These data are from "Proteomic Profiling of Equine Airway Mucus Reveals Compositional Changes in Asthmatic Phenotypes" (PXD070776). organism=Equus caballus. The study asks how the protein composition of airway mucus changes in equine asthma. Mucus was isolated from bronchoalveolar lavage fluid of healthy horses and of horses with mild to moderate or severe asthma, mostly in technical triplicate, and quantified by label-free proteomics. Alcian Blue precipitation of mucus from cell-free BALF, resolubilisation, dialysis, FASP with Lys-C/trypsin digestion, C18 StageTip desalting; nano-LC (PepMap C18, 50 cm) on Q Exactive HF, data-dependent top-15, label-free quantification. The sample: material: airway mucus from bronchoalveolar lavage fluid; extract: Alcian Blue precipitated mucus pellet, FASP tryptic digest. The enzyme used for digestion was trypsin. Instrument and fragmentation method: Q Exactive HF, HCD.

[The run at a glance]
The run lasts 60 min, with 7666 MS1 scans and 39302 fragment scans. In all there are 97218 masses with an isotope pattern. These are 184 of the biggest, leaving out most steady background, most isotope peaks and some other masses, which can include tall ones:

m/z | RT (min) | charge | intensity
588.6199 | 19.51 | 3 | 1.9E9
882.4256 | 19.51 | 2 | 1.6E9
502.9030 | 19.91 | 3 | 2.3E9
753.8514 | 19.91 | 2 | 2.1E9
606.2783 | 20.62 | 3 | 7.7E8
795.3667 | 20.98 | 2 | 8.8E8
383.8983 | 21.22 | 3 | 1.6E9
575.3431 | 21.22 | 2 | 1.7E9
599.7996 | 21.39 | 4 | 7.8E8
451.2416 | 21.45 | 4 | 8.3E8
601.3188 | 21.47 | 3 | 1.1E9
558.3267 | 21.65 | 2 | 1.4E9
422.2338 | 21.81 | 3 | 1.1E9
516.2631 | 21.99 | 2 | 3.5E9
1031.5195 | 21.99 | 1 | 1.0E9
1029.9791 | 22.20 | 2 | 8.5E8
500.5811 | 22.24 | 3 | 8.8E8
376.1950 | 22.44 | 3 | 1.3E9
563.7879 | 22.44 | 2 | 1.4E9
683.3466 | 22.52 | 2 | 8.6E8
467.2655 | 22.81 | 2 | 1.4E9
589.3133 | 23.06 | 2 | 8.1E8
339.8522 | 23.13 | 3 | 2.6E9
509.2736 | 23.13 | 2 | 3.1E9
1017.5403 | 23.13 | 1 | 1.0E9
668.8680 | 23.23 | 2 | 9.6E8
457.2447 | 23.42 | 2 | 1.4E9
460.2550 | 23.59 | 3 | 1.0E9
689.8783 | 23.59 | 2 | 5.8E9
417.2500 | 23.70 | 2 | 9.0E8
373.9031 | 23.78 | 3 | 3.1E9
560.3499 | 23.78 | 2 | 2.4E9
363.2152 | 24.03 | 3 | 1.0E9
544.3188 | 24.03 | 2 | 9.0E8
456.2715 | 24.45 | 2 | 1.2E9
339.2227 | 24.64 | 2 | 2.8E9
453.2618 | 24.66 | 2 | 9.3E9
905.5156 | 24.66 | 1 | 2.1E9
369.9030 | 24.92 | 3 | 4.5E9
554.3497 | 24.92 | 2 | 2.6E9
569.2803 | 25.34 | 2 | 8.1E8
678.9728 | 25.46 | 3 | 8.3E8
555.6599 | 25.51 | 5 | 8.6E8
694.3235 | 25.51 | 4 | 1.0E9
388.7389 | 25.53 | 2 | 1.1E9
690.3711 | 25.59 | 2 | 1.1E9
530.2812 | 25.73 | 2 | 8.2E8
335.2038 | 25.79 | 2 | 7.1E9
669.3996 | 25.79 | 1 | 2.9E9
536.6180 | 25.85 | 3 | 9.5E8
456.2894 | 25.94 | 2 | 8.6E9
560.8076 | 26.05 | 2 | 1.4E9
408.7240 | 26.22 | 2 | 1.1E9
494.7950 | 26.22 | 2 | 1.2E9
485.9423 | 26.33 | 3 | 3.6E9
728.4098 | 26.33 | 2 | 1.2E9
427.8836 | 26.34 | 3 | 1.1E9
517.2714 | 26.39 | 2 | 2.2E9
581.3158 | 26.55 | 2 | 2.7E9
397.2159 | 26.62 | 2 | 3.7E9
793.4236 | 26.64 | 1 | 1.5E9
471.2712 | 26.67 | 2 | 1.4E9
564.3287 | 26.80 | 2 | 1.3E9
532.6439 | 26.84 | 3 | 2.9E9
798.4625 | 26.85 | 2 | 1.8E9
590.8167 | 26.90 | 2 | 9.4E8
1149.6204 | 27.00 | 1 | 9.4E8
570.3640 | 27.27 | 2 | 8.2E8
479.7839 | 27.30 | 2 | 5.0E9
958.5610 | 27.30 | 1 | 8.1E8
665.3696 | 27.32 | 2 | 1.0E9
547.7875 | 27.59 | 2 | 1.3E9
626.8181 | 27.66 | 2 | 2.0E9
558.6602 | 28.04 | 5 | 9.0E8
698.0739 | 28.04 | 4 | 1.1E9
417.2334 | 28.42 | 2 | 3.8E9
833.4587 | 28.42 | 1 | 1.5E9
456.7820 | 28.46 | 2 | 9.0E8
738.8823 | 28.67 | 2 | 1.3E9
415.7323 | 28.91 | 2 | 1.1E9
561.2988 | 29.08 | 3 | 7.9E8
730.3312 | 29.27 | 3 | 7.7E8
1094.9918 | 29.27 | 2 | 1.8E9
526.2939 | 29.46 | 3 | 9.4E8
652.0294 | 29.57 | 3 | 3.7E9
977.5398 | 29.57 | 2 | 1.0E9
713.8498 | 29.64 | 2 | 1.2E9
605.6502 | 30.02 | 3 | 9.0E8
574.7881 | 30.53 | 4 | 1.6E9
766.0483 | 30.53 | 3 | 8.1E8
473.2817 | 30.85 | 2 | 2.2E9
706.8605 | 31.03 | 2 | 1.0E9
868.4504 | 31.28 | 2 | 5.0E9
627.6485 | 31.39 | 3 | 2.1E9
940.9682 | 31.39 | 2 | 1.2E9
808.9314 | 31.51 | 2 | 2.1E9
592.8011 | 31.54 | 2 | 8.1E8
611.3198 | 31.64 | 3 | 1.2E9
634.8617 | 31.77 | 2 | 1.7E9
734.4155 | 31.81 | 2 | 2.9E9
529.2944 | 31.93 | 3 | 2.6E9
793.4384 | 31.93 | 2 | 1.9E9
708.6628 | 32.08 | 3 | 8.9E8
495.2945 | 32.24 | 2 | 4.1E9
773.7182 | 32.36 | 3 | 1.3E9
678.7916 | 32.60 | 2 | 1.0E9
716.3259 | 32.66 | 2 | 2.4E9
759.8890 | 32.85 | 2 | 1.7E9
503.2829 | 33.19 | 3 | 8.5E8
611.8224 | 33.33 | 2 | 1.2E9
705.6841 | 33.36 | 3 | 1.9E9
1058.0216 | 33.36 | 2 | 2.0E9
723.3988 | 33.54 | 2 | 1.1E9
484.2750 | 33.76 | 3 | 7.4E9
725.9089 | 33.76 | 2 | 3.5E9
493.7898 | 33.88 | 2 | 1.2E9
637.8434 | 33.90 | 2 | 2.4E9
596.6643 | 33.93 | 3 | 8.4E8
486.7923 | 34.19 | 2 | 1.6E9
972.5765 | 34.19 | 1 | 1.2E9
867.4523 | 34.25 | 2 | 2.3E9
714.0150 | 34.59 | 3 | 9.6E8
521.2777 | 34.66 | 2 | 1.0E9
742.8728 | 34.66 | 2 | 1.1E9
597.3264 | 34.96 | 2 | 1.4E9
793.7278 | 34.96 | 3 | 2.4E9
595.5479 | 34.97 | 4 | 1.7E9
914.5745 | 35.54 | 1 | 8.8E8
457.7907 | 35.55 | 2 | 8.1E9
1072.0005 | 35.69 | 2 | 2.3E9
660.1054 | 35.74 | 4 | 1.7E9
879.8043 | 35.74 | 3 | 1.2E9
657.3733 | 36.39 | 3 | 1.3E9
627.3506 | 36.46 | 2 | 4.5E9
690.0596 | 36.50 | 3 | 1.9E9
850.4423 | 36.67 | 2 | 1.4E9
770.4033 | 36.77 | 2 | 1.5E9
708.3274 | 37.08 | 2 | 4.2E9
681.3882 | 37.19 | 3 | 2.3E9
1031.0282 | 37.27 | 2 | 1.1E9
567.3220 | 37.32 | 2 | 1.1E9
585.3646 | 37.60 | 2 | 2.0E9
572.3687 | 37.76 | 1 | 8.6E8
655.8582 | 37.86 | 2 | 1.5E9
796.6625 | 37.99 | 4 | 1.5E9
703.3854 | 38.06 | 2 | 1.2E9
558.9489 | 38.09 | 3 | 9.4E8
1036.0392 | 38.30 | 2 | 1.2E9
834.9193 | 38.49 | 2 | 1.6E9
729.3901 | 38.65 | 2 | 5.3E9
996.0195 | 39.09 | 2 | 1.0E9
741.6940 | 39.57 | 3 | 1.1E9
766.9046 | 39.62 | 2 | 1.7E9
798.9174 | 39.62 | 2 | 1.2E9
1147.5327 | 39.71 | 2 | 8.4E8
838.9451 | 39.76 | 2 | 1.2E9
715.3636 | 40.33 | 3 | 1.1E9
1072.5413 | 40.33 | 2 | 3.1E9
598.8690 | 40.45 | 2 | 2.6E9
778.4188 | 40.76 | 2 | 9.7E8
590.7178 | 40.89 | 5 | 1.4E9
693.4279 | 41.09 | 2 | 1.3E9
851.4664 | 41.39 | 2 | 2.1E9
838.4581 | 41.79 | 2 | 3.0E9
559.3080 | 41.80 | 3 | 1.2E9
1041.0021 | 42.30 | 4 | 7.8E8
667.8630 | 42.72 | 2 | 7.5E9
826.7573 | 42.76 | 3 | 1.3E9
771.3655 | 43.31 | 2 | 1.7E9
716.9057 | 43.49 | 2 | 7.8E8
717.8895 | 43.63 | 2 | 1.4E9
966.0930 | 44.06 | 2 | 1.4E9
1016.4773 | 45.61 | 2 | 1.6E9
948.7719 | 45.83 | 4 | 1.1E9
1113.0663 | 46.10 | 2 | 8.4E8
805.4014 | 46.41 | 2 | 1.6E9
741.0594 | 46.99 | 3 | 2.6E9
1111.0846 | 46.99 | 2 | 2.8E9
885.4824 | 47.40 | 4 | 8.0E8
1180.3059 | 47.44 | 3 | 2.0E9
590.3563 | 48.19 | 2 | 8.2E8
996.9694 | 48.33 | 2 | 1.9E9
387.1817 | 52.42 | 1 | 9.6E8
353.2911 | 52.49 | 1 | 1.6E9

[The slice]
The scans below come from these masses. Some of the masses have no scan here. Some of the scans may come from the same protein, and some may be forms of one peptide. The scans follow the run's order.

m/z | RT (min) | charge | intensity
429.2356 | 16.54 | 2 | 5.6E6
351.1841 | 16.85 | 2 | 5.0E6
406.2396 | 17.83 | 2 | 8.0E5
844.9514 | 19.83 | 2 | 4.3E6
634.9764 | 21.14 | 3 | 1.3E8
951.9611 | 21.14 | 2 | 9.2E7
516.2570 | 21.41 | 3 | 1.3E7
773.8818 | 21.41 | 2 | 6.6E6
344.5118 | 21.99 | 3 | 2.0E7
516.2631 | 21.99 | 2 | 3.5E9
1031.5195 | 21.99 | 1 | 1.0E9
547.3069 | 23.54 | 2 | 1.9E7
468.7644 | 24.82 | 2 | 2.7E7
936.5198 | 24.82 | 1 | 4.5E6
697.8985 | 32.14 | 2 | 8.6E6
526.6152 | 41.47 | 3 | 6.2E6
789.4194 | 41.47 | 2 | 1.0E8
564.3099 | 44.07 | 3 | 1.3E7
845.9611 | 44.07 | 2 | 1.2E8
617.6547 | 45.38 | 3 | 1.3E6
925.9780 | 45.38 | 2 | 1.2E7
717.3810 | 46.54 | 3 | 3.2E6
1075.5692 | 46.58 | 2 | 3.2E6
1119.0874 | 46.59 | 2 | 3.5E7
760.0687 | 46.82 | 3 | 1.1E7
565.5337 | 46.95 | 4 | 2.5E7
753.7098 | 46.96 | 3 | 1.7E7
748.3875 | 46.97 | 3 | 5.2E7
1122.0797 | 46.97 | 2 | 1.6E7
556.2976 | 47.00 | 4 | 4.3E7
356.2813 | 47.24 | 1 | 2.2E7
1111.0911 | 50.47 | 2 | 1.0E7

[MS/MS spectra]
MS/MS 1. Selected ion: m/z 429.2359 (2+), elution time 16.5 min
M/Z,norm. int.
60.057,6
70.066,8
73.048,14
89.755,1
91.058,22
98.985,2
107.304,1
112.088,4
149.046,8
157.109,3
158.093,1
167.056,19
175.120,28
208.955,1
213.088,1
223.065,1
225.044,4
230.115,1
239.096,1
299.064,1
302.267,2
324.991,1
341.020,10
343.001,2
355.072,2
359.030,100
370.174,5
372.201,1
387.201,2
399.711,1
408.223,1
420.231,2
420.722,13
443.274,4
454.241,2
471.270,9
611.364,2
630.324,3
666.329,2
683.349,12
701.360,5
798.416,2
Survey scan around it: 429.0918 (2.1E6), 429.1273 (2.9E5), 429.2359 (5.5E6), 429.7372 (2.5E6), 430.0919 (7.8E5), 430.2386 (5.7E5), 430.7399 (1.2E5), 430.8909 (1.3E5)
Peak labels: y1 +R at 175.120, y3 +PD at 387.201, y6 +SGV at 630.324, y7 +A at 701.360, b4 at 372.201, b5 +V at 471.270, b7 +PD at 683.349, y1-H2O at 157.109, y1-NH3 at 158.093, y3-NH3 at 370.174, b5-NH3 at 454.241, b7-NH3 at 666.329, a5 at 443.274, precursor-H2O^2+ at 420.231, precursor-NH3^2+ at 420.722, imm(P) at 70.066, imm(R-NH3) at 112.088
Proposed sequence: RASGVPDR, almost certain, 99%
Source protein: Immmunoglobulin lambda light chain variable region (IGL, A0A0A1E470)

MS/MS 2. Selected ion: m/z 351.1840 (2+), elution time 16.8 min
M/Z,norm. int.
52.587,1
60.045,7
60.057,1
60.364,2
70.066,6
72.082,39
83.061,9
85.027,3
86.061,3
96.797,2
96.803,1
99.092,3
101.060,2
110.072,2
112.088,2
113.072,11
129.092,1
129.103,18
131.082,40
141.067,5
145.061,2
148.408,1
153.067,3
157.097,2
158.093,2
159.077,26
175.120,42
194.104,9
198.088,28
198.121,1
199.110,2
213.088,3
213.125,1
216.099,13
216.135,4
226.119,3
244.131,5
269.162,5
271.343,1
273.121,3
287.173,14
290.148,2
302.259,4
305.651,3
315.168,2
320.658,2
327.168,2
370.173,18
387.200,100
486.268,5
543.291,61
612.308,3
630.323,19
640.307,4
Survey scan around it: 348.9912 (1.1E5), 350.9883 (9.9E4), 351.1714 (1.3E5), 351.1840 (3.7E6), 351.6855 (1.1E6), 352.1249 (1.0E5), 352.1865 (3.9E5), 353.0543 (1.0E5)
Against scan 1, this peptide measures about 156.10 Da lighter. The peaks in common include scan 1's y1, y3 and y6. Shifted by that mass: that scan's b4 to 216.099 (b3 here), b5 to 315.168 (b4 here).
Peak labels: y1 +R at 175.120, y2 +D at 290.148, y3 +P at 387.200, y4 +V at 486.268, y5 +G at 543.291, y6 +S at 630.323, b2 +AS at 159.077, b3 +G at 216.099, b4 +V at 315.168, y1-NH3 at 158.093, y2-NH3 at 273.121, y3-NH3 at 370.173, y6-H2O at 612.308, b2-H2O at 141.067, b3-H2O at 198.088, a2 at 131.082, a4 at 287.173, int GV-CO at 129.103, int SG at 145.061, int GV at 157.097, int PD at 213.088, int SGV-H2O at 226.119, int SGV at 244.131, imm(S) at 60.045, imm(P) at 70.066, imm(V) at 72.082, imm(R-NH3) at 112.088
Proposed sequence: ASGVPDR, almost certain, 99%
Source protein: Immmunoglobulin lambda light chain variable region (IGL, A0A0A1E470)

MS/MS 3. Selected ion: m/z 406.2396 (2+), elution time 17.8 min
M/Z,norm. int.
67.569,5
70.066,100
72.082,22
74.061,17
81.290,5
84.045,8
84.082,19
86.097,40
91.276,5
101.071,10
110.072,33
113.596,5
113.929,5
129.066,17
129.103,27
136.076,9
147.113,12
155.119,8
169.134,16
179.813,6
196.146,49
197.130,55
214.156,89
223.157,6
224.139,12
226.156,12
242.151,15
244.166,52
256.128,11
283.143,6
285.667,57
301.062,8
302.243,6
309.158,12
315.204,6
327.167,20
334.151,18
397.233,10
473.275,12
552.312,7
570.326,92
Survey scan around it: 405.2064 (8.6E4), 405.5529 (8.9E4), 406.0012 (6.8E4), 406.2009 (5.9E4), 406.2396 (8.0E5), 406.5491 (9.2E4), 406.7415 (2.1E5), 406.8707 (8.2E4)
Peak labels: y1 +K at 147.113, y2 +P at 244.166, y3 +A at 315.204, y5 +GT at 473.275, y6 +P at 570.326, y6^2+ at 285.667, b2 +QI at 242.151, y1-H2O at 129.103, y2-H2O at 226.156, y6-H2O at 552.312, b2-H2O at 224.139, a1 at 101.071, a2 at 214.156, precursor-H2O^2+ at 397.233, int PGT at 256.128, int PGTA at 327.167, imm(P) at 70.066, imm(T) at 74.061, imm(Q-NH3) at 84.045, imm(K-NH3) at 84.082, imm(L/I) at 86.097
Proposed sequence: QIPGTAPK, highly likely, 95%
Source protein: Immmunoglobulin lambda light chain variable region (IGL, A0A0A1E470)

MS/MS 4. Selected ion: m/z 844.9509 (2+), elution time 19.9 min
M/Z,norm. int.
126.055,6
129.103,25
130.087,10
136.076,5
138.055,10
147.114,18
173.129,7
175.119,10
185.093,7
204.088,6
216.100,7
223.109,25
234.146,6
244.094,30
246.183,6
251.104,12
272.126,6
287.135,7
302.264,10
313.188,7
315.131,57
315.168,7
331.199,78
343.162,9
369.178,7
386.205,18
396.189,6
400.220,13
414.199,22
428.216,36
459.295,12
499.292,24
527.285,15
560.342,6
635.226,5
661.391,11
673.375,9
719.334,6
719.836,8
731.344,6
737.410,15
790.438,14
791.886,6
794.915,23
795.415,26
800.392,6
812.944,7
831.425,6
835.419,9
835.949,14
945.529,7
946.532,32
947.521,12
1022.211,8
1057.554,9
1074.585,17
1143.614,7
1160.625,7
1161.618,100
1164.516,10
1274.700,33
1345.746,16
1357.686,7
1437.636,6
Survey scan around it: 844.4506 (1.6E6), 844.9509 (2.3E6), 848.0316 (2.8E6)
Peak labels: y1 +K at 147.114, y2 +S at 234.146, y3 +P at 331.199, y4 +K at 459.295, y5 +T at 560.342, y6 +T at 661.391, y7 +Q(deam) at 790.438, y9 +GV at 946.532, y10 +Q at 1074.585, y16^2+ at 795.415, b9 at 800.392, y1-H2O at 129.103, y1-NH3 at 130.087, y3-H2O at 313.188, y10-NH3 at 1057.554, b5-NH3 at 396.189, precursor-H2O^2+ at 835.949, int TQG at 287.135, int TQGV at 386.205, int QGVQ(deam) at 414.199
Proposed sequence: VNGAATTQGVQ(deam)TTKPSK, more likely than not, 80%; else VN(deam)GAATTQGVQTTKPSK, less likely, 20%
Localization is not certain.
Source protein: a variant or close relative of Immmunoglobulin lambda light chain variable region (IGL, A0A0A1E470)

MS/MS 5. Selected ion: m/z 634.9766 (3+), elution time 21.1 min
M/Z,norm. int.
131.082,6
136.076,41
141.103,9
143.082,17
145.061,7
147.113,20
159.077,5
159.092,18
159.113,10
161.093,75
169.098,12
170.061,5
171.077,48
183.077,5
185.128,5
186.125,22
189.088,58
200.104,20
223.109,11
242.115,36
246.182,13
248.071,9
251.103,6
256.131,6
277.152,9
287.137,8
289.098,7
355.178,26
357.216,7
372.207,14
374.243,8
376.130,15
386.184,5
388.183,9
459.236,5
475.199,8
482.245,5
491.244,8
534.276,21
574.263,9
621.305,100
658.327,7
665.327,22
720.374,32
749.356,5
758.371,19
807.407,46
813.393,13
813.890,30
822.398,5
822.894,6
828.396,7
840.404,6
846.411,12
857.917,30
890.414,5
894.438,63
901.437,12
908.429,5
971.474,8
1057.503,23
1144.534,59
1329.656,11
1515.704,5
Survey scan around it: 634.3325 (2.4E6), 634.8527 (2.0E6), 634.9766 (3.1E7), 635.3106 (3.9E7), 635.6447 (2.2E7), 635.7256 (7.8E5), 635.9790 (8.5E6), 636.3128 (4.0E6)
Peak labels: y1 +K at 147.113, y2 +V at 246.182, y3 +Q at 374.243, y4 +C(cam) at 534.276, y5 +S at 621.305, y6 +V at 720.374, y7 +S at 807.407, y8 +S at 894.438, y9 +Y at 1057.503, y10 +S at 1144.534, y11 +K(cam) at 1329.656, y11^2+ at 665.327, y12^2+ +W at 758.371, y13^2+ +Q at 822.398, y14^2+ +A at 857.917, y15^2+ +S at 901.437, b2 +TS at 189.088, b4 +AQ at 388.183, b5 +W at 574.263, b7 +K(cam)S at 846.411, y3-NH3 at 357.216, y13-H2O^2+ at 813.393, y13-NH3^2+ at 813.890, b2-H2O at 171.077, b3-H2O at 242.115, b7-H2O at 828.396, a2 at 161.093, int SA-CO at 131.082, int SA at 159.077, int AQ at 200.104, int SY-CO at 223.109, int SC(cam) at 248.071, int SY at 251.103, int SAQ at 287.137, int C(cam)Q at 289.098, int WK(cam) at 372.207, int SC(cam)Q at 376.130, int AQW at 386.184, int WK(cam)S at 459.236, int VSC(cam)Q at 475.199, imm(Y) at 136.076, imm(W) at 159.092, y13^2+ isotope at 822.894
Proposed sequence: TSAQWK(cam)SYSSVSC(cam)QVK, highly likely, 90%
Source protein: Immmunoglobulin lambda light chain variable region (IGL, A0A0A1E470)

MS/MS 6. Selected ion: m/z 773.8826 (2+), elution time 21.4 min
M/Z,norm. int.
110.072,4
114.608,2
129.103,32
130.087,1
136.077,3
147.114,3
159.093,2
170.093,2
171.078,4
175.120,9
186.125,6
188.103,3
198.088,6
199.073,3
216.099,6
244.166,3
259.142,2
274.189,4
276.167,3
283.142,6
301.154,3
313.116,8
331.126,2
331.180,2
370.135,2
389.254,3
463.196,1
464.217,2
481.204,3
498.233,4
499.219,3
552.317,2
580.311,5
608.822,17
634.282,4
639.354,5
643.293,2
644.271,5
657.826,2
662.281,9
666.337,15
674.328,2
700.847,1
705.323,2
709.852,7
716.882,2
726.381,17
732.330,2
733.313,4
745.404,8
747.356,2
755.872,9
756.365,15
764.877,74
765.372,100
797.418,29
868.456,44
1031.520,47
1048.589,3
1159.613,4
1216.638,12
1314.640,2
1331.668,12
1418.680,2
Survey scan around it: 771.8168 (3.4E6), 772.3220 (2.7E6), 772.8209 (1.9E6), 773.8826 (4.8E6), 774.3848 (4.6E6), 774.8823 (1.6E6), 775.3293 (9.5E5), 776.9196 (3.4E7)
Peak labels: y1 +R at 175.120, y2 +T at 276.167, y3 +L at 389.254, y4 +Y at 552.317, y5 +S at 639.354, y6 +S at 726.381, y7 +A at 797.418, y8 +A at 868.456, y9 +Y at 1031.520, y10 +K at 1159.613, y10^2+ at 580.311, y11 +G at 1216.638, y11^2+ at 608.822, y12 +N(deam) at 1331.668, y12^2+ at 666.337, y13^2+ +S at 709.852, b2 +QS at 216.099, b3 +N(deam) at 331.126, b10^2+ at 498.233, y2-NH3 at 259.142, y12-NH3 at 1314.640, y12-NH3^2+ at 657.826, y13-H2O^2+ at 700.847, b2-H2O at 198.088, b2-NH3 at 199.073, b3-H2O at 313.116, b4-H2O at 370.135, b5-NH3 at 499.219, b6-NH3 at 662.281, b7-H2O at 732.330, b7-NH3 at 733.313, a2 at 188.103, precursor-H2O^2+ at 764.877, precursor-NH3^2+ at 765.372, int GK at 186.125, int N(deam)GK at 301.154, int N(deam)GKY at 464.217, imm(Y) at 136.077
Proposed sequence: QSN(deam)GKYAASSYLTR, almost certain, 99%
Source protein: Immmunoglobulin lambda light chain variable region (IGL, A0A0A1E470)

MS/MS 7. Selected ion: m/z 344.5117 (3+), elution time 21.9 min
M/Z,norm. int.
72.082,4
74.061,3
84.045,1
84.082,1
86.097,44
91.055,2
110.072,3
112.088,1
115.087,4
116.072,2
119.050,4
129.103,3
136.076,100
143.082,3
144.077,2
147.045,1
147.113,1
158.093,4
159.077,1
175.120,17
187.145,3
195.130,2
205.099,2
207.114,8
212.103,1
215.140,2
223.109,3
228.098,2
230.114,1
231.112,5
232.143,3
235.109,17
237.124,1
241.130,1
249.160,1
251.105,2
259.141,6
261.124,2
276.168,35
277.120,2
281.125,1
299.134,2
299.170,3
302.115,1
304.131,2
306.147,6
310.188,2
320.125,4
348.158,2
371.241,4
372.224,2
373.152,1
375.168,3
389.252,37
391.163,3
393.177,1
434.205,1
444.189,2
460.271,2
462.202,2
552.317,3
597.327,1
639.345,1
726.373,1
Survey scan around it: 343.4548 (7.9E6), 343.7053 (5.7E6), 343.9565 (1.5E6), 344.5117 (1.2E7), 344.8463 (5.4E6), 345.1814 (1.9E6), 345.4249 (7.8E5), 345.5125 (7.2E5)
Relative to scan 6, this peptide measures about 515.24 Da lighter. The peaks in common include scan 6's y1, y2, y3, y4 and y5.
Peak labels: y1 +R at 175.120, y2 +T at 276.168, y3 +L at 389.252, y3^2+ at 195.130, y4 +Y at 552.317, y5 +S at 639.345, b2 +YA at 235.109, b3 +A at 306.147, b4 +S at 393.177, y1-NH3 at 158.093, y2-NH3 at 259.141, y3-H2O at 371.241, y3-NH3 at 372.224, b4-H2O at 375.168, b5-H2O at 462.202, a2 at 207.114, int AA-CO at 115.087, int AA at 143.082, int AS at 159.077, int LT-CO at 187.145, int AAS-H2O at 212.103, int LT at 215.140, int SY-CO at 223.109, int AAS at 230.114, int SY at 251.105, imm(T) at 74.061, imm(L/I) at 86.097, imm(R-NH3) at 112.088, imm(Y) at 136.076
Proposed sequence: YAASSYLTR, almost certain, 99%
Source protein: Immmunoglobulin lambda light chain variable region (IGL, A0A0A1E470)

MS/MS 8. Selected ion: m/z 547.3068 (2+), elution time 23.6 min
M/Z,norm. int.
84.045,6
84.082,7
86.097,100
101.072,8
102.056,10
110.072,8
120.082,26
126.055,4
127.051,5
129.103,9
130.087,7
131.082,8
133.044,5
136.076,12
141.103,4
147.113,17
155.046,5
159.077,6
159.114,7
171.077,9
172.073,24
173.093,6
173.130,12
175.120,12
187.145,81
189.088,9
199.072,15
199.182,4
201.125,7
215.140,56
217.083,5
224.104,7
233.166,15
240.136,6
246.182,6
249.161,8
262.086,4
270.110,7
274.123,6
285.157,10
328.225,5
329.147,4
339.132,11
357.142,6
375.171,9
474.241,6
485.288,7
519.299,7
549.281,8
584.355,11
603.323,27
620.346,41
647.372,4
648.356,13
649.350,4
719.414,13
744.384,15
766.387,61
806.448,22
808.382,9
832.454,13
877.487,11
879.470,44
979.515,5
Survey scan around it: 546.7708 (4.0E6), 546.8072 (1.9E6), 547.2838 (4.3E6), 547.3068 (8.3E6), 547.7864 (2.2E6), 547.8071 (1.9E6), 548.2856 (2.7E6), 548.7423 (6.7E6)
Peak labels: y1 +R at 175.120, y5 at 603.323, y6 +Y at 766.387, y7 +I at 879.470, b2 +TL at 215.140, b3 +I at 328.225, a2 at 187.145, imm(K-NH3) at 84.082, imm(L/I) at 86.097, imm(Y) at 136.076
Proposed sequence: TLIYAN(deam)NKR, about even, 60%; else TLIYANN(deam)KR, less likely, 20%
Localization is not certain.
Source protein: a variant or close relative of Immmunoglobulin lambda light chain variable region (IGL, A0A0A1E470), if the peptide is right

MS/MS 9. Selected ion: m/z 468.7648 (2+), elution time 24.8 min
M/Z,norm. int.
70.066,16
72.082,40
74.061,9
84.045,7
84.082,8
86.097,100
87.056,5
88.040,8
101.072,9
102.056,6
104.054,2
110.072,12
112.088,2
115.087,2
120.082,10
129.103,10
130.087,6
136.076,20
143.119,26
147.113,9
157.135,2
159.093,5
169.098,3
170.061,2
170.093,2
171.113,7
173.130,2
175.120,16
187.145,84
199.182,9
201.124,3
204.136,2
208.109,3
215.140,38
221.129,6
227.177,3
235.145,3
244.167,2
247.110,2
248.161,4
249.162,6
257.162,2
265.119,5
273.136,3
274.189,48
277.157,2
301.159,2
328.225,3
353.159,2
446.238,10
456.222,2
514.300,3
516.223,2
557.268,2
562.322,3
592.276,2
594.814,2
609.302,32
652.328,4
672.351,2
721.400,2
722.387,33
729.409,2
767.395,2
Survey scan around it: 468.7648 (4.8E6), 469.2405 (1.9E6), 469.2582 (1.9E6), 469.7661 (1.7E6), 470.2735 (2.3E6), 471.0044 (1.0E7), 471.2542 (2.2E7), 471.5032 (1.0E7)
Peak labels: y1 +K at 147.113, y4 +ANN at 446.238, y5 +Y at 609.302, y6 +I at 722.387, b2 +TL at 215.140, b3 +I at 328.225, b5 +YA at 562.322, y1-H2O at 129.103, y1-NH3 at 130.087, y5-NH3 at 592.276, a1 at 74.061, a2 at 187.145, int LI-CO at 199.182, int LI at 227.177, int IY-CO at 249.162, int IY at 277.157, imm(K-NH3) at 84.082, imm(L/I) at 86.097, imm(N) at 87.056, imm(Y) at 136.076
Proposed sequence: TLIYANNK, almost certain, 99%
Source protein: a variant or close relative of Immmunoglobulin lambda light chain variable region (IGL, A0A0A1E470)

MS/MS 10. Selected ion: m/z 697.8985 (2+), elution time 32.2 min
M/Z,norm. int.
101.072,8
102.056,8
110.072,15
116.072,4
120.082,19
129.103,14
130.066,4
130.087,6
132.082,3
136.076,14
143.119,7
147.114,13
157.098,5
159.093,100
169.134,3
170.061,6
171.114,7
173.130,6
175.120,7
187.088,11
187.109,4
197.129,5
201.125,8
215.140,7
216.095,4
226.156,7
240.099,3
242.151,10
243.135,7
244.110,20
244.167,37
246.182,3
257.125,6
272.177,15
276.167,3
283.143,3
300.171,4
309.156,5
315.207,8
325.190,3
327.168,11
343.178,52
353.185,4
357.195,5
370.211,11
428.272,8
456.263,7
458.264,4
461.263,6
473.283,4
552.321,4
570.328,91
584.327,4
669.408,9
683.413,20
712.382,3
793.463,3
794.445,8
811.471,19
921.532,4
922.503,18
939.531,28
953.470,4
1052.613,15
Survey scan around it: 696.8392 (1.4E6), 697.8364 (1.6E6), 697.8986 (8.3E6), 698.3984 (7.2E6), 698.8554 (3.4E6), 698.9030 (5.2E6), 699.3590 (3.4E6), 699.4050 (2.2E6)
Against scan 3, the neutral mass is about 583.32 Da heavier. The peaks in common include that scan's y1, y2, y3 and y6.
Peak labels: y1 +K at 147.114, y2 +P at 244.167, y3 +A at 315.207, y6 +PGT at 570.328, y7 +I at 683.413, y8 +Q at 811.471, y9 +Q at 939.531, y10 +L at 1052.613, b2 +VG at 157.098, b3 +W at 343.178, b4 +L at 456.263, b5 +Q at 584.327, b6 +Q at 712.382, y1-NH3 at 130.087, y2-H2O at 226.156, y6-H2O at 552.321, y8-H2O at 793.463, y8-NH3 at 794.445, y9-H2O^2+ at 461.263, a2 at 129.103, int LQ at 242.151, int GW at 244.110, int QQ at 257.125, int WL-CO at 272.177, int WL at 300.171, int PGTA at 327.168, int GWL at 357.195, int LQQ at 370.211, imm(Q) at 101.072, imm(W) at 159.093
Proposed sequence: VGWLQQIPGTAPK, more likely than not, 75%
Source protein: a variant or close relative of Immmunoglobulin lambda light chain variable region (IGL, A0A0A1E470), if the peptide is right

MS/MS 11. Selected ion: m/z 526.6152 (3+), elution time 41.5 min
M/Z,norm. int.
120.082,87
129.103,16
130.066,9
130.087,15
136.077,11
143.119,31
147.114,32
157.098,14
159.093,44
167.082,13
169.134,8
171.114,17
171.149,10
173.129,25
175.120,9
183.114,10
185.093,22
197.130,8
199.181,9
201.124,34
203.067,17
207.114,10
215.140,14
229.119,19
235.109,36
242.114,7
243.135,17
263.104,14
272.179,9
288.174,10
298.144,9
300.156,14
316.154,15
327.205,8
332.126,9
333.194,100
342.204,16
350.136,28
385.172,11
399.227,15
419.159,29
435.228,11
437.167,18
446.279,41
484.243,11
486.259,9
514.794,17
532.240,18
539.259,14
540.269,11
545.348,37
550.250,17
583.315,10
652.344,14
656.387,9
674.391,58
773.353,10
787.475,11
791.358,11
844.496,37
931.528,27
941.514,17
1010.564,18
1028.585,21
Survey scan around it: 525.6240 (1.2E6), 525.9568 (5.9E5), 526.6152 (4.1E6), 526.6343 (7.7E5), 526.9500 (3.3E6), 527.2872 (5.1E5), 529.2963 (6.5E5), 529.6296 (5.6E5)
Peak labels: y1 +K at 147.114, y2 +W at 333.194, y3 +I at 446.279, y4 +V at 545.348, y5 +E at 674.391, y6 +L at 787.475, y7 +G at 844.496, y8 +S at 931.528, y9 +P at 1028.585, y9^2+ at 514.794, b2 +IS at 201.124, b3 +D at 316.154, b5 +FS at 550.250, b8 +PSG at 791.358, y1-H2O at 129.103, y1-NH3 at 130.087, y9-H2O at 1010.564, b2-H2O at 183.114, b3-H2O at 298.144, b5-H2O at 532.240, b8-H2O at 773.353, a2 at 173.129, int GL-CO at 143.119, int SP-CO at 157.098, int SP-H2O at 167.082, int GL at 171.114, int SP at 185.093, int SD at 203.067, int FS-CO at 207.114, int LE-CO at 215.140, int EV at 229.119, int FS at 235.109, int PSG at 242.114, int LE at 243.135, int DF at 263.104, int GLE at 300.156, int SDF-H2O at 332.126, int LEV at 342.204, int SDF at 350.136, int GLEV at 399.227, int SDFS at 437.167, int PSGLE at 484.243, int PSGLEV at 583.315, imm(F) at 120.082, imm(W) at 159.093
Proposed sequence: ISDFSPSGLEVIWK, almost certain, 99%
Source protein: Immmunoglobulin lambda light chain variable region (IGL, A0A0A1E470)

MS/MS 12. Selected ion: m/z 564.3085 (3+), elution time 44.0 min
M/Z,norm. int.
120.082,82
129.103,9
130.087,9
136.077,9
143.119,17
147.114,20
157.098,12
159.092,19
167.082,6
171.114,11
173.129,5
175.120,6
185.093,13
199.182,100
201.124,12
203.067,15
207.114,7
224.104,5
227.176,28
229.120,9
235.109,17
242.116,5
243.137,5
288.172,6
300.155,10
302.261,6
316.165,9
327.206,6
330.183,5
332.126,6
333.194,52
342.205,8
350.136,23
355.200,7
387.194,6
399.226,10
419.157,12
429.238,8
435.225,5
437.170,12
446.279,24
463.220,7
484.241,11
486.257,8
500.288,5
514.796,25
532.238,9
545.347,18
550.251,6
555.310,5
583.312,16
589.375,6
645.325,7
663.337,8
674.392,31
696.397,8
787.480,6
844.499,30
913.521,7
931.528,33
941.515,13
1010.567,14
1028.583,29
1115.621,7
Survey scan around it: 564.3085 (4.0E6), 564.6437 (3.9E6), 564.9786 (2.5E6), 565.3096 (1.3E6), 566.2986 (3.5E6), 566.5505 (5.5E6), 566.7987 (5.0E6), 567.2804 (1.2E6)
Compared with scan 11, the neutral mass is about 113.08 Da heavier. The peaks in common include scan 11's y3, y4, y5, y6, y7, y8, y9 and y9^2+. Moved by the same mass: scan 11's b3 to 429.238 (b4 here), b5 to 663.337 (b6 here).
Peak labels: y1 +K at 147.114, y2 +W at 333.194, y3 +I at 446.279, y4 +V at 545.347, y5 +E at 674.392, y6 +L at 787.480, y7 +G at 844.499, y8 +S at 931.528, y9 +P at 1028.583, y9^2+ at 514.796, y10 +S at 1115.621, b2 +LI at 227.176, b4 +SD at 429.238, b6 +FS at 663.337, y1-H2O at 129.103, y1-NH3 at 130.087, y2-NH3 at 316.165, y8-H2O at 913.521, y9-H2O at 1010.567, b6-H2O at 645.325, a2 at 199.182, int GL-CO at 143.119, int SP-CO at 157.098, int SP-H2O at 167.082, int GL at 171.114, int IS-CO at 173.129, int SP at 185.093, int IS at 201.124, int SD at 203.067, int FS-CO at 207.114, int PSG-H2O at 224.104, int EV at 229.120, int FS at 235.109, int PSG at 242.116, int LE at 243.137, int GLE at 300.155, int SDF-H2O at 332.126, int LEV at 342.205, int SDF at 350.136, int PSGL at 355.200, int GLEV at 399.226, int SDFS at 437.170, int ISDF at 463.220, int PSGLE at 484.241, int PSGLEV at 583.312, imm(F) at 120.082, imm(W) at 159.092
Proposed sequence: LISDFSPSGLEVIWK, almost certain, 99%
Source protein: Immmunoglobulin lambda light chain variable region (IGL, A0A0A1E470)

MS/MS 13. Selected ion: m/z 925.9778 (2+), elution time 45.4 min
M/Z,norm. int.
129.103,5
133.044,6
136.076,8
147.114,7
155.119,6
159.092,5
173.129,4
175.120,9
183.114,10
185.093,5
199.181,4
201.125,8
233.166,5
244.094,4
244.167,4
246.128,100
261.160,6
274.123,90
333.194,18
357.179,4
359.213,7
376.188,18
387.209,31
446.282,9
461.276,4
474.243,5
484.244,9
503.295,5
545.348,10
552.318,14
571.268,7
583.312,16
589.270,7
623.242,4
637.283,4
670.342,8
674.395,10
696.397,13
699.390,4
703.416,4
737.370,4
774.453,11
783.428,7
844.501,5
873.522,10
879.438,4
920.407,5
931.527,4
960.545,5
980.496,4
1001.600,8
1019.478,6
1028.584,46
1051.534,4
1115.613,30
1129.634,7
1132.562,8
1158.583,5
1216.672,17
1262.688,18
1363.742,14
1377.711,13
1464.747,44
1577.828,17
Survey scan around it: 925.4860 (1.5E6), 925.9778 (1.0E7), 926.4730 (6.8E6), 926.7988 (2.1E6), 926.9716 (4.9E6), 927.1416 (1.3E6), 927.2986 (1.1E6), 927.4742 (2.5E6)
Against scan 12, this peptide measures about 160.04 Da heavier. Shared peaks include that scan's y2, y3, y4, y5, y7, y8, y9 and y10. Shifted by that mass: that scan's b2 to 387.209 (b3 here), b4 to 589.270 (b5 here).
Peak labels: y1 +K at 147.114, y2 +W at 333.194, y3 +I at 446.282, y4 +V at 545.348, y5 +E at 674.395, y7 +GL at 844.501, y8 +S at 931.527, y9 +P at 1028.584, y10 +S at 1115.613, y11 +F at 1262.688, y12 +D at 1377.711, y13 +S at 1464.747, y14 +I at 1577.828, b2 +C(cam)L at 274.123, b3 +I at 387.209, b4 +S at 474.243, b5 +D at 589.270, y1-H2O at 129.103, a1 at 133.044, a2 at 246.128, a3 at 359.213, int IS-CO at 173.129, int IS-H2O at 183.114, int SP at 185.093, int IS at 201.125, int PSGLE at 484.244, int PSGLEV at 583.312, imm(W) at 159.092
Proposed sequence: C(cam)LISDFSPSGLEVIWK, almost certain, 99%
Source protein: Immmunoglobulin lambda light chain variable region (IGL, A0A0A1E470)

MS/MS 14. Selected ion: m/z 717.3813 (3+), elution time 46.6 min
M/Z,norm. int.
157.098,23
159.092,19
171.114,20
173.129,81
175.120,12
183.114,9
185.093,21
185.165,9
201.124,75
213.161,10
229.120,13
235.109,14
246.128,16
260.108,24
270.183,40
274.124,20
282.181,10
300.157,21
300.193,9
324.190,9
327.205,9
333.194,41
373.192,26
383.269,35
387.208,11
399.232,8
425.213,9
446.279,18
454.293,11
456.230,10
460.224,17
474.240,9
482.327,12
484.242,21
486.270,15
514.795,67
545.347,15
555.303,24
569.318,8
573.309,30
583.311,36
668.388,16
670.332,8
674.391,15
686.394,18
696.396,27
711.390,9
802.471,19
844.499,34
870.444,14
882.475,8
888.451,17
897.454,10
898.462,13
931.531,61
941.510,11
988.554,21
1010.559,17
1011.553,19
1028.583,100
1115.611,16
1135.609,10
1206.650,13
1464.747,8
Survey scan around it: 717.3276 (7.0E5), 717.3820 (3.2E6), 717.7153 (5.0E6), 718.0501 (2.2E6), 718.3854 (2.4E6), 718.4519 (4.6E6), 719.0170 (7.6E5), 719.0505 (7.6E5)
Relative to scan 13, this peptide measures about 299.18 Da heavier. Shared peaks include scan 13's y3, y4, y5, y7, y8, y9, y10 and y13. Shifted by that mass: that scan's b2 to 573.309 (b5 here), b3 to 686.394 (b6 here), b5 to 888.451 (b8 here).
Peak labels: y2 +WK at 333.194, y3 +I at 446.279, y4 +V at 545.347, y5 +E at 674.391, y7 +GL at 844.499, y8 +S at 931.531, y9 +P at 1028.583, y9^2+ at 514.795, y10 +S at 1115.611, y13 +SDF at 1464.747, b2 +TV at 201.124, b3 +V at 300.193, b4 +C(cam) at 460.224, b5 +L at 573.309, b6 +I at 686.394, b8 +SD at 888.451, y9-NH3 at 1011.553, b2-H2O at 183.114, b3-H2O at 282.181, b5-H2O at 555.303, b6-H2O at 668.388, b8-H2O at 870.444, a2 at 173.129, int SP-CO at 157.098, int GL at 171.114, int SP at 185.093, int VI-CO at 185.165, int VI at 213.161, int EV at 229.120, int FS at 235.109, int C(cam)L-CO at 246.128, int VC(cam) at 260.108, int C(cam)L at 274.124, int GLE at 300.157, int VC(cam)L at 373.192, int C(cam)LI at 387.208, int C(cam)LIS at 474.240, int PSGLE at 484.242, int PSGLEV at 583.311, imm(W) at 159.092
Proposed sequence: TVVC(cam)LISDFSPSGLEVIWK, almost certain, 99%
Source protein: Immmunoglobulin lambda light chain variable region (IGL, A0A0A1E470)

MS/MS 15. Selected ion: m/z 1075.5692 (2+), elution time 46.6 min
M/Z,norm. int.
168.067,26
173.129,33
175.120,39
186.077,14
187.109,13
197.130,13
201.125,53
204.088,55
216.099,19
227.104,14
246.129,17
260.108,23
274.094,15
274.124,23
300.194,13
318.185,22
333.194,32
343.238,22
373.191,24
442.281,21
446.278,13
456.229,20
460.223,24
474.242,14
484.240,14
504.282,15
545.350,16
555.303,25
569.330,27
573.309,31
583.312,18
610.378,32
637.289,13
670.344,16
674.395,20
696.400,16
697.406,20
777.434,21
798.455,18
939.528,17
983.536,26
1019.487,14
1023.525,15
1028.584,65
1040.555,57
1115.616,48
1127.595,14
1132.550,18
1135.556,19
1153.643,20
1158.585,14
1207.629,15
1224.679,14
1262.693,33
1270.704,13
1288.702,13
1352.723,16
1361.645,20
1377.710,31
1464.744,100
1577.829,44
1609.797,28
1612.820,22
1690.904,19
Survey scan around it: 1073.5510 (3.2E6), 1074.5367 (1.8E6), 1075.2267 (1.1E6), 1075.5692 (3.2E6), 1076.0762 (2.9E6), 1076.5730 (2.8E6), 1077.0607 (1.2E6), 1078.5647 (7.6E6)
Same neutral mass as scan 14, in a different charge state and at about the same time. The peaks in common include that scan's b5, y2, y3, y4, y5, y9, y10 and y13.
Peak labels: y2 +WK at 333.194, y3 +I at 446.278, y4 +V at 545.350, y5 +E at 674.395, y9 at 1028.584, y10 +S at 1115.616, y11 +F at 1262.693, y12 +D at 1377.710, y13 +S at 1464.744, y14 +I at 1577.829, y15 +L at 1690.904, b2 +TV at 201.125, b3 +V at 300.194, b4 +C(cam) at 460.223, b5 +L at 573.309, b5-H2O at 555.303, a2 at 173.129, int VC(cam)L at 373.191, int C(cam)LIS at 474.242, int PSGLE at 484.240, int PSGLEV at 583.312
Proposed sequence: TVVC(cam)LISDFSPSGLEVIWK, almost certain, 99%
Source protein: Immmunoglobulin lambda light chain variable region (IGL, A0A0A1E470)

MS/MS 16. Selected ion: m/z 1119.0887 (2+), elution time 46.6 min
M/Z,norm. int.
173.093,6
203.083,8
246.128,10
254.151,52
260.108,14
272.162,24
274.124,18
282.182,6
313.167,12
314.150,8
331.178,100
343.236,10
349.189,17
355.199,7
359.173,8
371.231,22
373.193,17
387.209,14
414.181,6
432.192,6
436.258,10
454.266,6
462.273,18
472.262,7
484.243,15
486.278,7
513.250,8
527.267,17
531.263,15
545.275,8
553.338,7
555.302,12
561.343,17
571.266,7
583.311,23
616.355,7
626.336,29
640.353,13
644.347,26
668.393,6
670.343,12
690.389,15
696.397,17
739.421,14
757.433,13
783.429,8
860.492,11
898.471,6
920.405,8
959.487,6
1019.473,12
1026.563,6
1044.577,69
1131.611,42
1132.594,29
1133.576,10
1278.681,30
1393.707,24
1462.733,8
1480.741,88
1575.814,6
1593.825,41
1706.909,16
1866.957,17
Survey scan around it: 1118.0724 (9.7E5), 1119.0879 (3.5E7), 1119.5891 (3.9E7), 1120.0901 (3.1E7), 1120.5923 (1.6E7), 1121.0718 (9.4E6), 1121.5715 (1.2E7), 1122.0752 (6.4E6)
Peak labels: y2 +W(ox)K at 349.189, y3 +I at 462.273, y4 +V at 561.343, y5 +E at 690.389, y7 +GL at 860.492, y9 +PS at 1044.577, y10 +S at 1131.611, y11 +F at 1278.681, y12 +D at 1393.707, y13 +S at 1480.741, y14 +I at 1593.825, y15 +L at 1706.909, y16 +C(cam) at 1866.957, b2 +AT at 173.093, b3 +V at 272.162, b4 +V at 371.231, b5 +C(cam) at 531.263, b6 +L at 644.347, b7 +I at 757.433, b9 +SD at 959.487, y2-H2O at 331.178, y9-H2O at 1026.563, y13-H2O at 1462.733, y14-H2O at 1575.814, b3-H2O at 254.151, b5-H2O at 513.250, b6-H2O at 626.336, b7-H2O at 739.421, a4 at 343.236, a6 at 616.355, int C(cam)L-CO at 246.128, int VC(cam) at 260.108, int C(cam)L at 274.124, int PSGL at 355.199, int VC(cam)L at 373.193, int C(cam)LI at 387.209, int VVC(cam)L at 472.262, int PSGLE at 484.243, int VC(cam)LI at 486.278, int PSGLEV at 583.311
Proposed sequence: ATVVC(cam)LISDFSPSGLEVIW(ox)K, more likely than not, 75%
Source protein: Immmunoglobulin lambda light chain variable region (IGL, A0A0A1E470), if the peptide is right

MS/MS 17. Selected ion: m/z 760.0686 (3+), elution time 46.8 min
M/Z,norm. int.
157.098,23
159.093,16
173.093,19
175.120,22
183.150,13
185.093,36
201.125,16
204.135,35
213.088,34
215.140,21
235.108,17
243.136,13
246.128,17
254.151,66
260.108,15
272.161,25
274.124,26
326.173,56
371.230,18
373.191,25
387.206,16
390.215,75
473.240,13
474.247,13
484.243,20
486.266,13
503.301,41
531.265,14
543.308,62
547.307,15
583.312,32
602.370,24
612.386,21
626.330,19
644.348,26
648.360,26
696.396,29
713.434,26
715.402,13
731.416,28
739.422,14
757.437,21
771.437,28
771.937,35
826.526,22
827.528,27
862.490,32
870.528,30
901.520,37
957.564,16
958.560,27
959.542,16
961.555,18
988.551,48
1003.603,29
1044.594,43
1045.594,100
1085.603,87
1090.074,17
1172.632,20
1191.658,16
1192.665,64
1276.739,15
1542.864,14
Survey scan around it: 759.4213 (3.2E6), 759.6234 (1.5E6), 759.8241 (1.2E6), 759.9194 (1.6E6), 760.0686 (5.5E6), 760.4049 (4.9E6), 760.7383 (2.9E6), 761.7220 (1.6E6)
Peak labels: nothing assigned
Proposed sequence: no confident match

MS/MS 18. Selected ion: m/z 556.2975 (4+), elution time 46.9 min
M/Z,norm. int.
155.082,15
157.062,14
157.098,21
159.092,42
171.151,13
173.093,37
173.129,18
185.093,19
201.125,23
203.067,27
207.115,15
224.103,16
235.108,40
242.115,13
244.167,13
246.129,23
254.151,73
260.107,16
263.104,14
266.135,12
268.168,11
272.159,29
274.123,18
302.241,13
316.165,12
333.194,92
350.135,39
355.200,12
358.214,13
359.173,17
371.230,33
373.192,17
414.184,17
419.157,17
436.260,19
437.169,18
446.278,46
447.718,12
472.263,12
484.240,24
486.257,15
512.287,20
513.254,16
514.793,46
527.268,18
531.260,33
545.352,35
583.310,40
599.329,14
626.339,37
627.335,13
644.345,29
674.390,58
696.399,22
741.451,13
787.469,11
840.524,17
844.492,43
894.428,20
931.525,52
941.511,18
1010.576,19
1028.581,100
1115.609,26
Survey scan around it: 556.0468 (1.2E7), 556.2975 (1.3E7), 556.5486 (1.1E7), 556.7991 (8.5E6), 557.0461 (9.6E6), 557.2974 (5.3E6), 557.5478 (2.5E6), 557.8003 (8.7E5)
Peak labels: y2 +WK at 333.194, y3 +I at 446.278, y4 +V at 545.352, y5 +E at 674.390, y6 +L at 787.469, y7 +G at 844.492, y8 +S at 931.525, y9 +P at 1028.581, y9^2+ at 514.793, y10 +S at 1115.609, b2 +AT at 173.093, b3 +V at 272.159, b4 +V at 371.230, b5 +C(cam) at 531.260, b6 +L at 644.345, y2-NH3 at 316.165, y9-H2O at 1010.576, b2-H2O at 155.082, b3-H2O at 254.151, b5-H2O at 513.254, b6-H2O at 626.339, a3 at 244.167, int SP-CO at 157.098, int TV-CO at 173.129, int SP at 185.093, int TV at 201.125, int SD at 203.067, int FS-CO at 207.115, int PSG-H2O at 224.103, int FS at 235.108, int PSG at 242.115, int C(cam)L-CO at 246.129, int VC(cam) at 260.107, int DF at 263.104, int C(cam)L at 274.123, int SDF at 350.135, int PSGL at 355.200, int VVC(cam) at 359.173, int VC(cam)L at 373.192, int SDFS at 437.169, int VVC(cam)L at 472.263, int PSGLE at 484.240, int PSGLEV at 583.310, imm(W) at 159.092
Proposed sequence: ATVVC(cam)LISDFSPSGLEVIWK with an M+1 precursor, almost certain, 99%
Source protein: Immmunoglobulin lambda light chain variable region (IGL, A0A0A1E470)

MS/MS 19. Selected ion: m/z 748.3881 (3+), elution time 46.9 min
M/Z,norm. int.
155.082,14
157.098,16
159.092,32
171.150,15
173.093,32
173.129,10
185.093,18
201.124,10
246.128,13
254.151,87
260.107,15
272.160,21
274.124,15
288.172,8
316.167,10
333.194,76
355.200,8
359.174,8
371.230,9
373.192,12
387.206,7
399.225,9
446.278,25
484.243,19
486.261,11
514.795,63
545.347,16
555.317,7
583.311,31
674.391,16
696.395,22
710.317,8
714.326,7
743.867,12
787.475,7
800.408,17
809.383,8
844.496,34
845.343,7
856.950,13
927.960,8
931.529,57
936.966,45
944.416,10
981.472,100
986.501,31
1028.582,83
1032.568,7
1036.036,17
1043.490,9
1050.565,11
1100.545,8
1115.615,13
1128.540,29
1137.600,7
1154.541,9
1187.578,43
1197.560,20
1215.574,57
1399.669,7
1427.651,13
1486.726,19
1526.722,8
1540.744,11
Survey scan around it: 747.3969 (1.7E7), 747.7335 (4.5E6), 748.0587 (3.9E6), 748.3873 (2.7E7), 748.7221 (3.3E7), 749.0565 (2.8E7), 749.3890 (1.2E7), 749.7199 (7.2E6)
Relative to scan 15, this peptide measures about 93.02 Da heavier. Shared peaks include that scan's y2, y3, y4, y5, y9 and y10.
Peak labels: y2 +WK at 333.194, y3 +I at 446.278, y4 +V at 545.347, y5 +E at 674.391, y6 +L at 787.475, y7 +G at 844.496, y8 +S at 931.529, y9 +P at 1028.582, y9^2+ at 514.795, y10 +S at 1115.615, y13 +SD(na)F at 1486.726, y13^2+ at 743.867, y14^2+ +I at 800.408, y15^2+ +L at 856.950, y16^2+ +C(cam) at 936.966, y17^2+ +V at 986.501, y18^2+ +V at 1036.036, b2 +AT at 173.093, b3 +V at 272.160, b4 +V at 371.230, b9 at 981.472, b10 +F at 1128.540, b11 +S at 1215.574, b13 +PS at 1399.669, y2-NH3 at 316.167, y16-H2O^2+ at 927.960, b2-H2O at 155.082, b3-H2O at 254.151, b11-H2O at 1197.560, a10 at 1100.545, a11 at 1187.578, int SP-CO at 157.098, int TV-CO at 173.129, int SP at 185.093, int TV at 201.124, int C(cam)L-CO at 246.128, int VC(cam) at 260.107, int C(cam)L at 274.124, int PSGL at 355.200, int VVC(cam) at 359.174, int VC(cam)L at 373.192, int C(cam)LI at 387.206, int GLEV at 399.225, int PSGLE at 484.243, int PSGLEV at 583.311, imm(W) at 159.092
Proposed sequence: ATVVC(cam)LISDFSPSGLEVIWK and a sodium ion in place of a proton (+21.982 Da), position not fixed by the fragments, highly likely, 90%
Source protein: Immmunoglobulin lambda light chain variable region (IGL, A0A0A1E470)

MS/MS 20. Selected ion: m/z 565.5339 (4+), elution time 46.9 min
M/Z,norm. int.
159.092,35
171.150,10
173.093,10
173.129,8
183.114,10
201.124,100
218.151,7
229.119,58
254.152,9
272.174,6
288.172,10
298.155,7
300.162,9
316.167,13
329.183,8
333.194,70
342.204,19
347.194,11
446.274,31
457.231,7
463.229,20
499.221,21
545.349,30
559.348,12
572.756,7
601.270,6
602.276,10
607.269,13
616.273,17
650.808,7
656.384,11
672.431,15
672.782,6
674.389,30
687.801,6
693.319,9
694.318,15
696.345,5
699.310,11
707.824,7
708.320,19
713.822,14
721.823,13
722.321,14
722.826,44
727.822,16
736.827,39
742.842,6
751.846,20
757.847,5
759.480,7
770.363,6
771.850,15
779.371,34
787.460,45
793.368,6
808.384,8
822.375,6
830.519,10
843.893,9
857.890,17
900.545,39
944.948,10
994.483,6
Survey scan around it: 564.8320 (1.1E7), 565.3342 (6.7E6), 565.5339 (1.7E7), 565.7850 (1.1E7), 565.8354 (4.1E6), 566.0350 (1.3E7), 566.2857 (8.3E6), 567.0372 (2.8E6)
Relative to scan 19, the neutral mass is about 15.96 Da heavier. Recurring here: that scan's b2, y2, y3, y4, y5 and y6. Moved by the same mass, divided by the ion's charge: that scan's y13^2+ to 751.846, y14^2+ to 808.384, y16^2+ to 944.948, y17^2+ to 994.483.
Peak labels: y2 +WK at 333.194, y3 +I at 446.274, y4 +V at 545.349, y5 +E at 674.389, y6 +L at 787.460, y12^2+ at 708.320, y13^2+ +S at 751.846, y14^2+ +I at 808.384, y16^2+ +C(cam)L at 944.948, y17^2+ +V at 994.483, b2 +AT at 173.093, y2-NH3 at 316.167, y5-H2O at 656.384, y5-NH3^2+ at 329.183, y13-H2O^2+ at 742.842, b3-H2O at 254.152, int LEV at 342.204, imm(W) at 159.092
Proposed sequence: ATVVC(cam)LISDFSPSGLEVIWK and a calcium ion in place of two protons (+37.947 Da), position not fixed by the fragments, highly likely, 90%
Source protein: Immmunoglobulin lambda light chain variable region (IGL, A0A0A1E470)

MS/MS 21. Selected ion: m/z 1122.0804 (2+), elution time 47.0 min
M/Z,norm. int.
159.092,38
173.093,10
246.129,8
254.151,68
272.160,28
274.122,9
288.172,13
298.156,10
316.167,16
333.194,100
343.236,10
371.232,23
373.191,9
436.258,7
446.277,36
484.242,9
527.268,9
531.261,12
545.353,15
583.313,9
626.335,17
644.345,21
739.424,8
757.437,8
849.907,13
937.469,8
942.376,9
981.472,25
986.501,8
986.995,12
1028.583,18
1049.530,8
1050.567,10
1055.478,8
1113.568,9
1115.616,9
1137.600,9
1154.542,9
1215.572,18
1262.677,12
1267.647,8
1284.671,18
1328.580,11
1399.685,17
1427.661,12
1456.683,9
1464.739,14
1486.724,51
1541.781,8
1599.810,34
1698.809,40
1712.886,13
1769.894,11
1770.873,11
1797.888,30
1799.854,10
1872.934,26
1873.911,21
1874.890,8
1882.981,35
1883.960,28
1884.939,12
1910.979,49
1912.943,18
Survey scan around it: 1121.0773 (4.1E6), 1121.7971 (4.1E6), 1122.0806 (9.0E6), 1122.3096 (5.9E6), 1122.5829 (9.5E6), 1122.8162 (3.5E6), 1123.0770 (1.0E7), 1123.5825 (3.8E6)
The same neutral mass as scan 19, at another charge and at about the same time. Shared peaks include scan 19's b11, y2, y3, y4, y9, y10, y13 and y17^2+.
Peak labels: y2 +WK at 333.194, y3 +I at 446.277, y4 +V at 545.353, y9 at 1028.583, y10 +S at 1115.616, y11 +F at 1262.677, y12 +D(na) at 1399.685, y13 +S at 1486.724, y14 +I at 1599.810, y15 +L at 1712.886, y16 +C(cam) at 1872.934, y17^2+ +V at 986.501, b2 +AT at 173.093, b3 +V at 272.160, b4 +V at 371.232, b5 +C(cam) at 531.261, b6 +L at 644.345, b7 +I at 757.437, b9 +SD(na) at 981.472, b11 +FS at 1215.572, b14 +PSG at 1456.683, b16 +LE at 1698.809, b17 +V at 1797.888, b18 +I at 1910.979, y2-NH3 at 316.167, b3-H2O at 254.151, b6-H2O at 626.335, b7-H2O at 739.424, a4 at 343.236, a17 at 1769.894, precursor-NH3^2+ at 1113.568, int C(cam)L-CO at 246.129, int C(cam)L at 274.122, int VC(cam)L at 373.191, int PSGLE at 484.242, int PSGLEV at 583.313, imm(W) at 159.092, y17^2+ isotope at 986.995
Proposed sequence: ATVVC(cam)LISDFSPSGLEVIWK, carrying a sodium ion in place of a proton (+21.982 Da) at an undetermined site, highly likely, 90%
Source protein: Immmunoglobulin lambda light chain variable region (IGL, A0A0A1E470)

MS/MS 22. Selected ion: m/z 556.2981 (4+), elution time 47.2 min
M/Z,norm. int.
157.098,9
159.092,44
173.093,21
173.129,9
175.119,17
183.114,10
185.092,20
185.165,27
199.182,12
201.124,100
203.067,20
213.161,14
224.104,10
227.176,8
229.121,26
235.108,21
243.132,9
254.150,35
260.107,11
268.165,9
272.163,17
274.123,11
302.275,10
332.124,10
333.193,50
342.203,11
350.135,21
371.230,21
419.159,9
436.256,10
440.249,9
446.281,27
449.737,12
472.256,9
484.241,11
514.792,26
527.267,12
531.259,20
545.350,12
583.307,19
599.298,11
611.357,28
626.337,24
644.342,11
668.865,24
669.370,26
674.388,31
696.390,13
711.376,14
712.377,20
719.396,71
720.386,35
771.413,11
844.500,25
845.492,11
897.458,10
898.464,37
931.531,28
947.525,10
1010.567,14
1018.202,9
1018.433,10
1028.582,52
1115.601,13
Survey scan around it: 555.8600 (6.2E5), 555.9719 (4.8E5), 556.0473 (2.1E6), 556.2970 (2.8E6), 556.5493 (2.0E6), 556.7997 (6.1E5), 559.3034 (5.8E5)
Peak labels: y2 +WK at 333.193, y3 +I at 446.281, y4 +V at 545.350, y5 +E at 674.388, y7 +GL at 844.500, y8 +S at 931.531, y9 +P at 1028.582, y9^2+ at 514.792, y10 +S at 1115.601, b2 +AT at 173.093, b3 +V at 272.163, b4 +V at 371.230, b5 +C(cam) at 531.259, b6 +L at 644.342, y9-H2O at 1010.567, b3-H2O at 254.150, b6-H2O at 626.337, int SDF-H2O at 332.124, int LEV at 342.203, int SDF at 350.135, int PSGLE at 484.241, int PSGLEV at 583.307, imm(W) at 159.092
Proposed sequence: ATVVC(cam)LISDFSPSGLEVIWK with an M+1 precursor, almost certain, 99%
Source protein: Immmunoglobulin lambda light chain variable region (IGL, A0A0A1E470)

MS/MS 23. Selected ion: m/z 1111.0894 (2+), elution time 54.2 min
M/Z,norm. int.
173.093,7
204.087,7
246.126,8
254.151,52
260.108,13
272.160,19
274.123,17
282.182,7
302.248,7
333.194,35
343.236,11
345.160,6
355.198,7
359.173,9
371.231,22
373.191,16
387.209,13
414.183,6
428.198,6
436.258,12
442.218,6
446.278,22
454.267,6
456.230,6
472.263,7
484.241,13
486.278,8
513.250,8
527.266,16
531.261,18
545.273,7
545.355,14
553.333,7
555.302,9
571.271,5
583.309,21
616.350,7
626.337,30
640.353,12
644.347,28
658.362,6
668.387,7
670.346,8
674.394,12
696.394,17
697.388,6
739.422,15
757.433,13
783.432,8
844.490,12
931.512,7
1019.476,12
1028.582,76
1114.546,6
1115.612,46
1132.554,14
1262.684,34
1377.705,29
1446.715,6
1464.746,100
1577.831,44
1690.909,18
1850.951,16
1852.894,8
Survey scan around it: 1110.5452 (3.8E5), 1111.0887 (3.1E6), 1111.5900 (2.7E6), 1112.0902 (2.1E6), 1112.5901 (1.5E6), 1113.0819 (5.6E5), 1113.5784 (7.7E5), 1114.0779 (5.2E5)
Relative to scan 19, this peptide measures about 21.98 Da lighter. Shared peaks include that scan's b3, b4, y2, y3, y5, y7, y9 and y10. Shifted by that mass: that scan's y13 to 1464.746.
Peak labels: y2 +WK at 333.194, y3 +I at 446.278, y5 +EV at 674.394, y7 +GL at 844.490, y9 +PS at 1028.582, y10 +S at 1115.612, y11 +F at 1262.684, y12 +D at 1377.705, y13 +S at 1464.746, y14 +I at 1577.831, y15 +L at 1690.909, y16 +C(cam) at 1850.951, b2 +AT at 173.093, b3 +V at 272.160, b4 +V at 371.231, b5 +C(cam) at 531.261, b6 +L at 644.347, b7 +I at 757.433, y13-H2O at 1446.715, b3-H2O at 254.151, b5-H2O at 513.250, b6-H2O at 626.337, b7-H2O at 739.422, a4 at 343.236, a6 at 616.350, int C(cam)L-CO at 246.126, int VC(cam) at 260.108, int C(cam)L at 274.123, int PSGL at 355.198, int VVC(cam) at 359.173, int VC(cam)L at 373.191, int C(cam)LI at 387.209, int VVC(cam)L at 472.263, int PSGLE at 484.241, int VC(cam)LI at 486.278, int PSGLEV at 583.309
Proposed sequence: ATVVC(cam)LISDFSPSGLEVIWK, almost certain, 99%
Source protein: Immmunoglobulin lambda light chain variable region (IGL, A0A0A1E470)

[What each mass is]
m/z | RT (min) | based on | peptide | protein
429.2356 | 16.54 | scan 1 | RASGVPDR | IGL
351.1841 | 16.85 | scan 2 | ASGVPDR | IGL
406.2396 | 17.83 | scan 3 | QIPGTAPK | IGL
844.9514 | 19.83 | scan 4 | VNGAATTQGVQ(deam)TTKPSK (site uncertain) | a variant or close relative of IGL
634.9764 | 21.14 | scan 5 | TSAQWK(cam)SYSSVSC(cam)QVK | IGL
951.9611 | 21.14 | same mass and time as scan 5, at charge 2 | TSAQWK(cam)SYSSVSC(cam)QVK | IGL
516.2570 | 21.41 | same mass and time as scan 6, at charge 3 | QSN(deam)GKYAASSYLTR | IGL
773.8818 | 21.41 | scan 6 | QSN(deam)GKYAASSYLTR | IGL
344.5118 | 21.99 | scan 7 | YAASSYLTR | IGL
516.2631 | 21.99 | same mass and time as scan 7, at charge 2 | YAASSYLTR | IGL
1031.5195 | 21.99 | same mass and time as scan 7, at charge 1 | YAASSYLTR | IGL
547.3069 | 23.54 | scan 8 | TLIYAN(deam)NKR (uncertain) | a variant or close relative of IGL, if the peptide is right
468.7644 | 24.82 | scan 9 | TLIYANNK | a variant or close relative of IGL
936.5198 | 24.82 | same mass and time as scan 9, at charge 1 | TLIYANNK | a variant or close relative of IGL
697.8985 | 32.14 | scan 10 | VGWLQQIPGTAPK (uncertain) | a variant or close relative of IGL, if the peptide is right
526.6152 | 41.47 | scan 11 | ISDFSPSGLEVIWK | IGL
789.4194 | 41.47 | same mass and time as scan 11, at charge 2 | ISDFSPSGLEVIWK | IGL
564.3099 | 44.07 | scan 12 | LISDFSPSGLEVIWK | IGL
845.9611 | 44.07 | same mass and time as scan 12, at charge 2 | LISDFSPSGLEVIWK | IGL
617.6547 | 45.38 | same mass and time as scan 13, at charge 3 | C(cam)LISDFSPSGLEVIWK | IGL
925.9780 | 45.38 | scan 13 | C(cam)LISDFSPSGLEVIWK | IGL
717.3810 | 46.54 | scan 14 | TVVC(cam)LISDFSPSGLEVIWK | IGL
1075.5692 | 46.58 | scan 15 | TVVC(cam)LISDFSPSGLEVIWK | IGL
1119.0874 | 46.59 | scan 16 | ATVVC(cam)LISDFSPSGLEVIW(ox)K (uncertain) | IGL, if the peptide is right
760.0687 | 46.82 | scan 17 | unknown | -
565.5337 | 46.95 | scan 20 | ATVVC(cam)LISDFSPSGLEVIWK plus a calcium ion in place of two protons (+37.947 Da), site not determined | IGL
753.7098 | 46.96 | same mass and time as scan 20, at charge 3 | ATVVC(cam)LISDFSPSGLEVIWK, carrying a calcium ion in place of two protons (+37.947 Da) at an undetermined site | IGL
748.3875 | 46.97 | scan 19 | ATVVC(cam)LISDFSPSGLEVIWK with a sodium ion in place of a proton (+21.982 Da); the site is not settled | IGL
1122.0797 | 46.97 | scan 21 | ATVVC(cam)LISDFSPSGLEVIWK plus a sodium ion in place of a proton (+21.982 Da), site not determined | IGL
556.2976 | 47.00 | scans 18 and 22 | ATVVC(cam)LISDFSPSGLEVIWK with an M+1 precursor | IGL
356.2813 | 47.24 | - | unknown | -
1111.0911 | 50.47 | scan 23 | ATVVC(cam)LISDFSPSGLEVIWK | IGL

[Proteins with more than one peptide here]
- Scans 1, 2, 3, 4, 5, 6, 7, 9, 11, 12, 13, 14, 15, 18, 19, 20, 21, 22 and 23: 13 peptides of Immmunoglobulin lambda light chain variable region (IGL, A0A0A1E470) or of its close relatives. Scans 8, 10 and 16 may belong here too.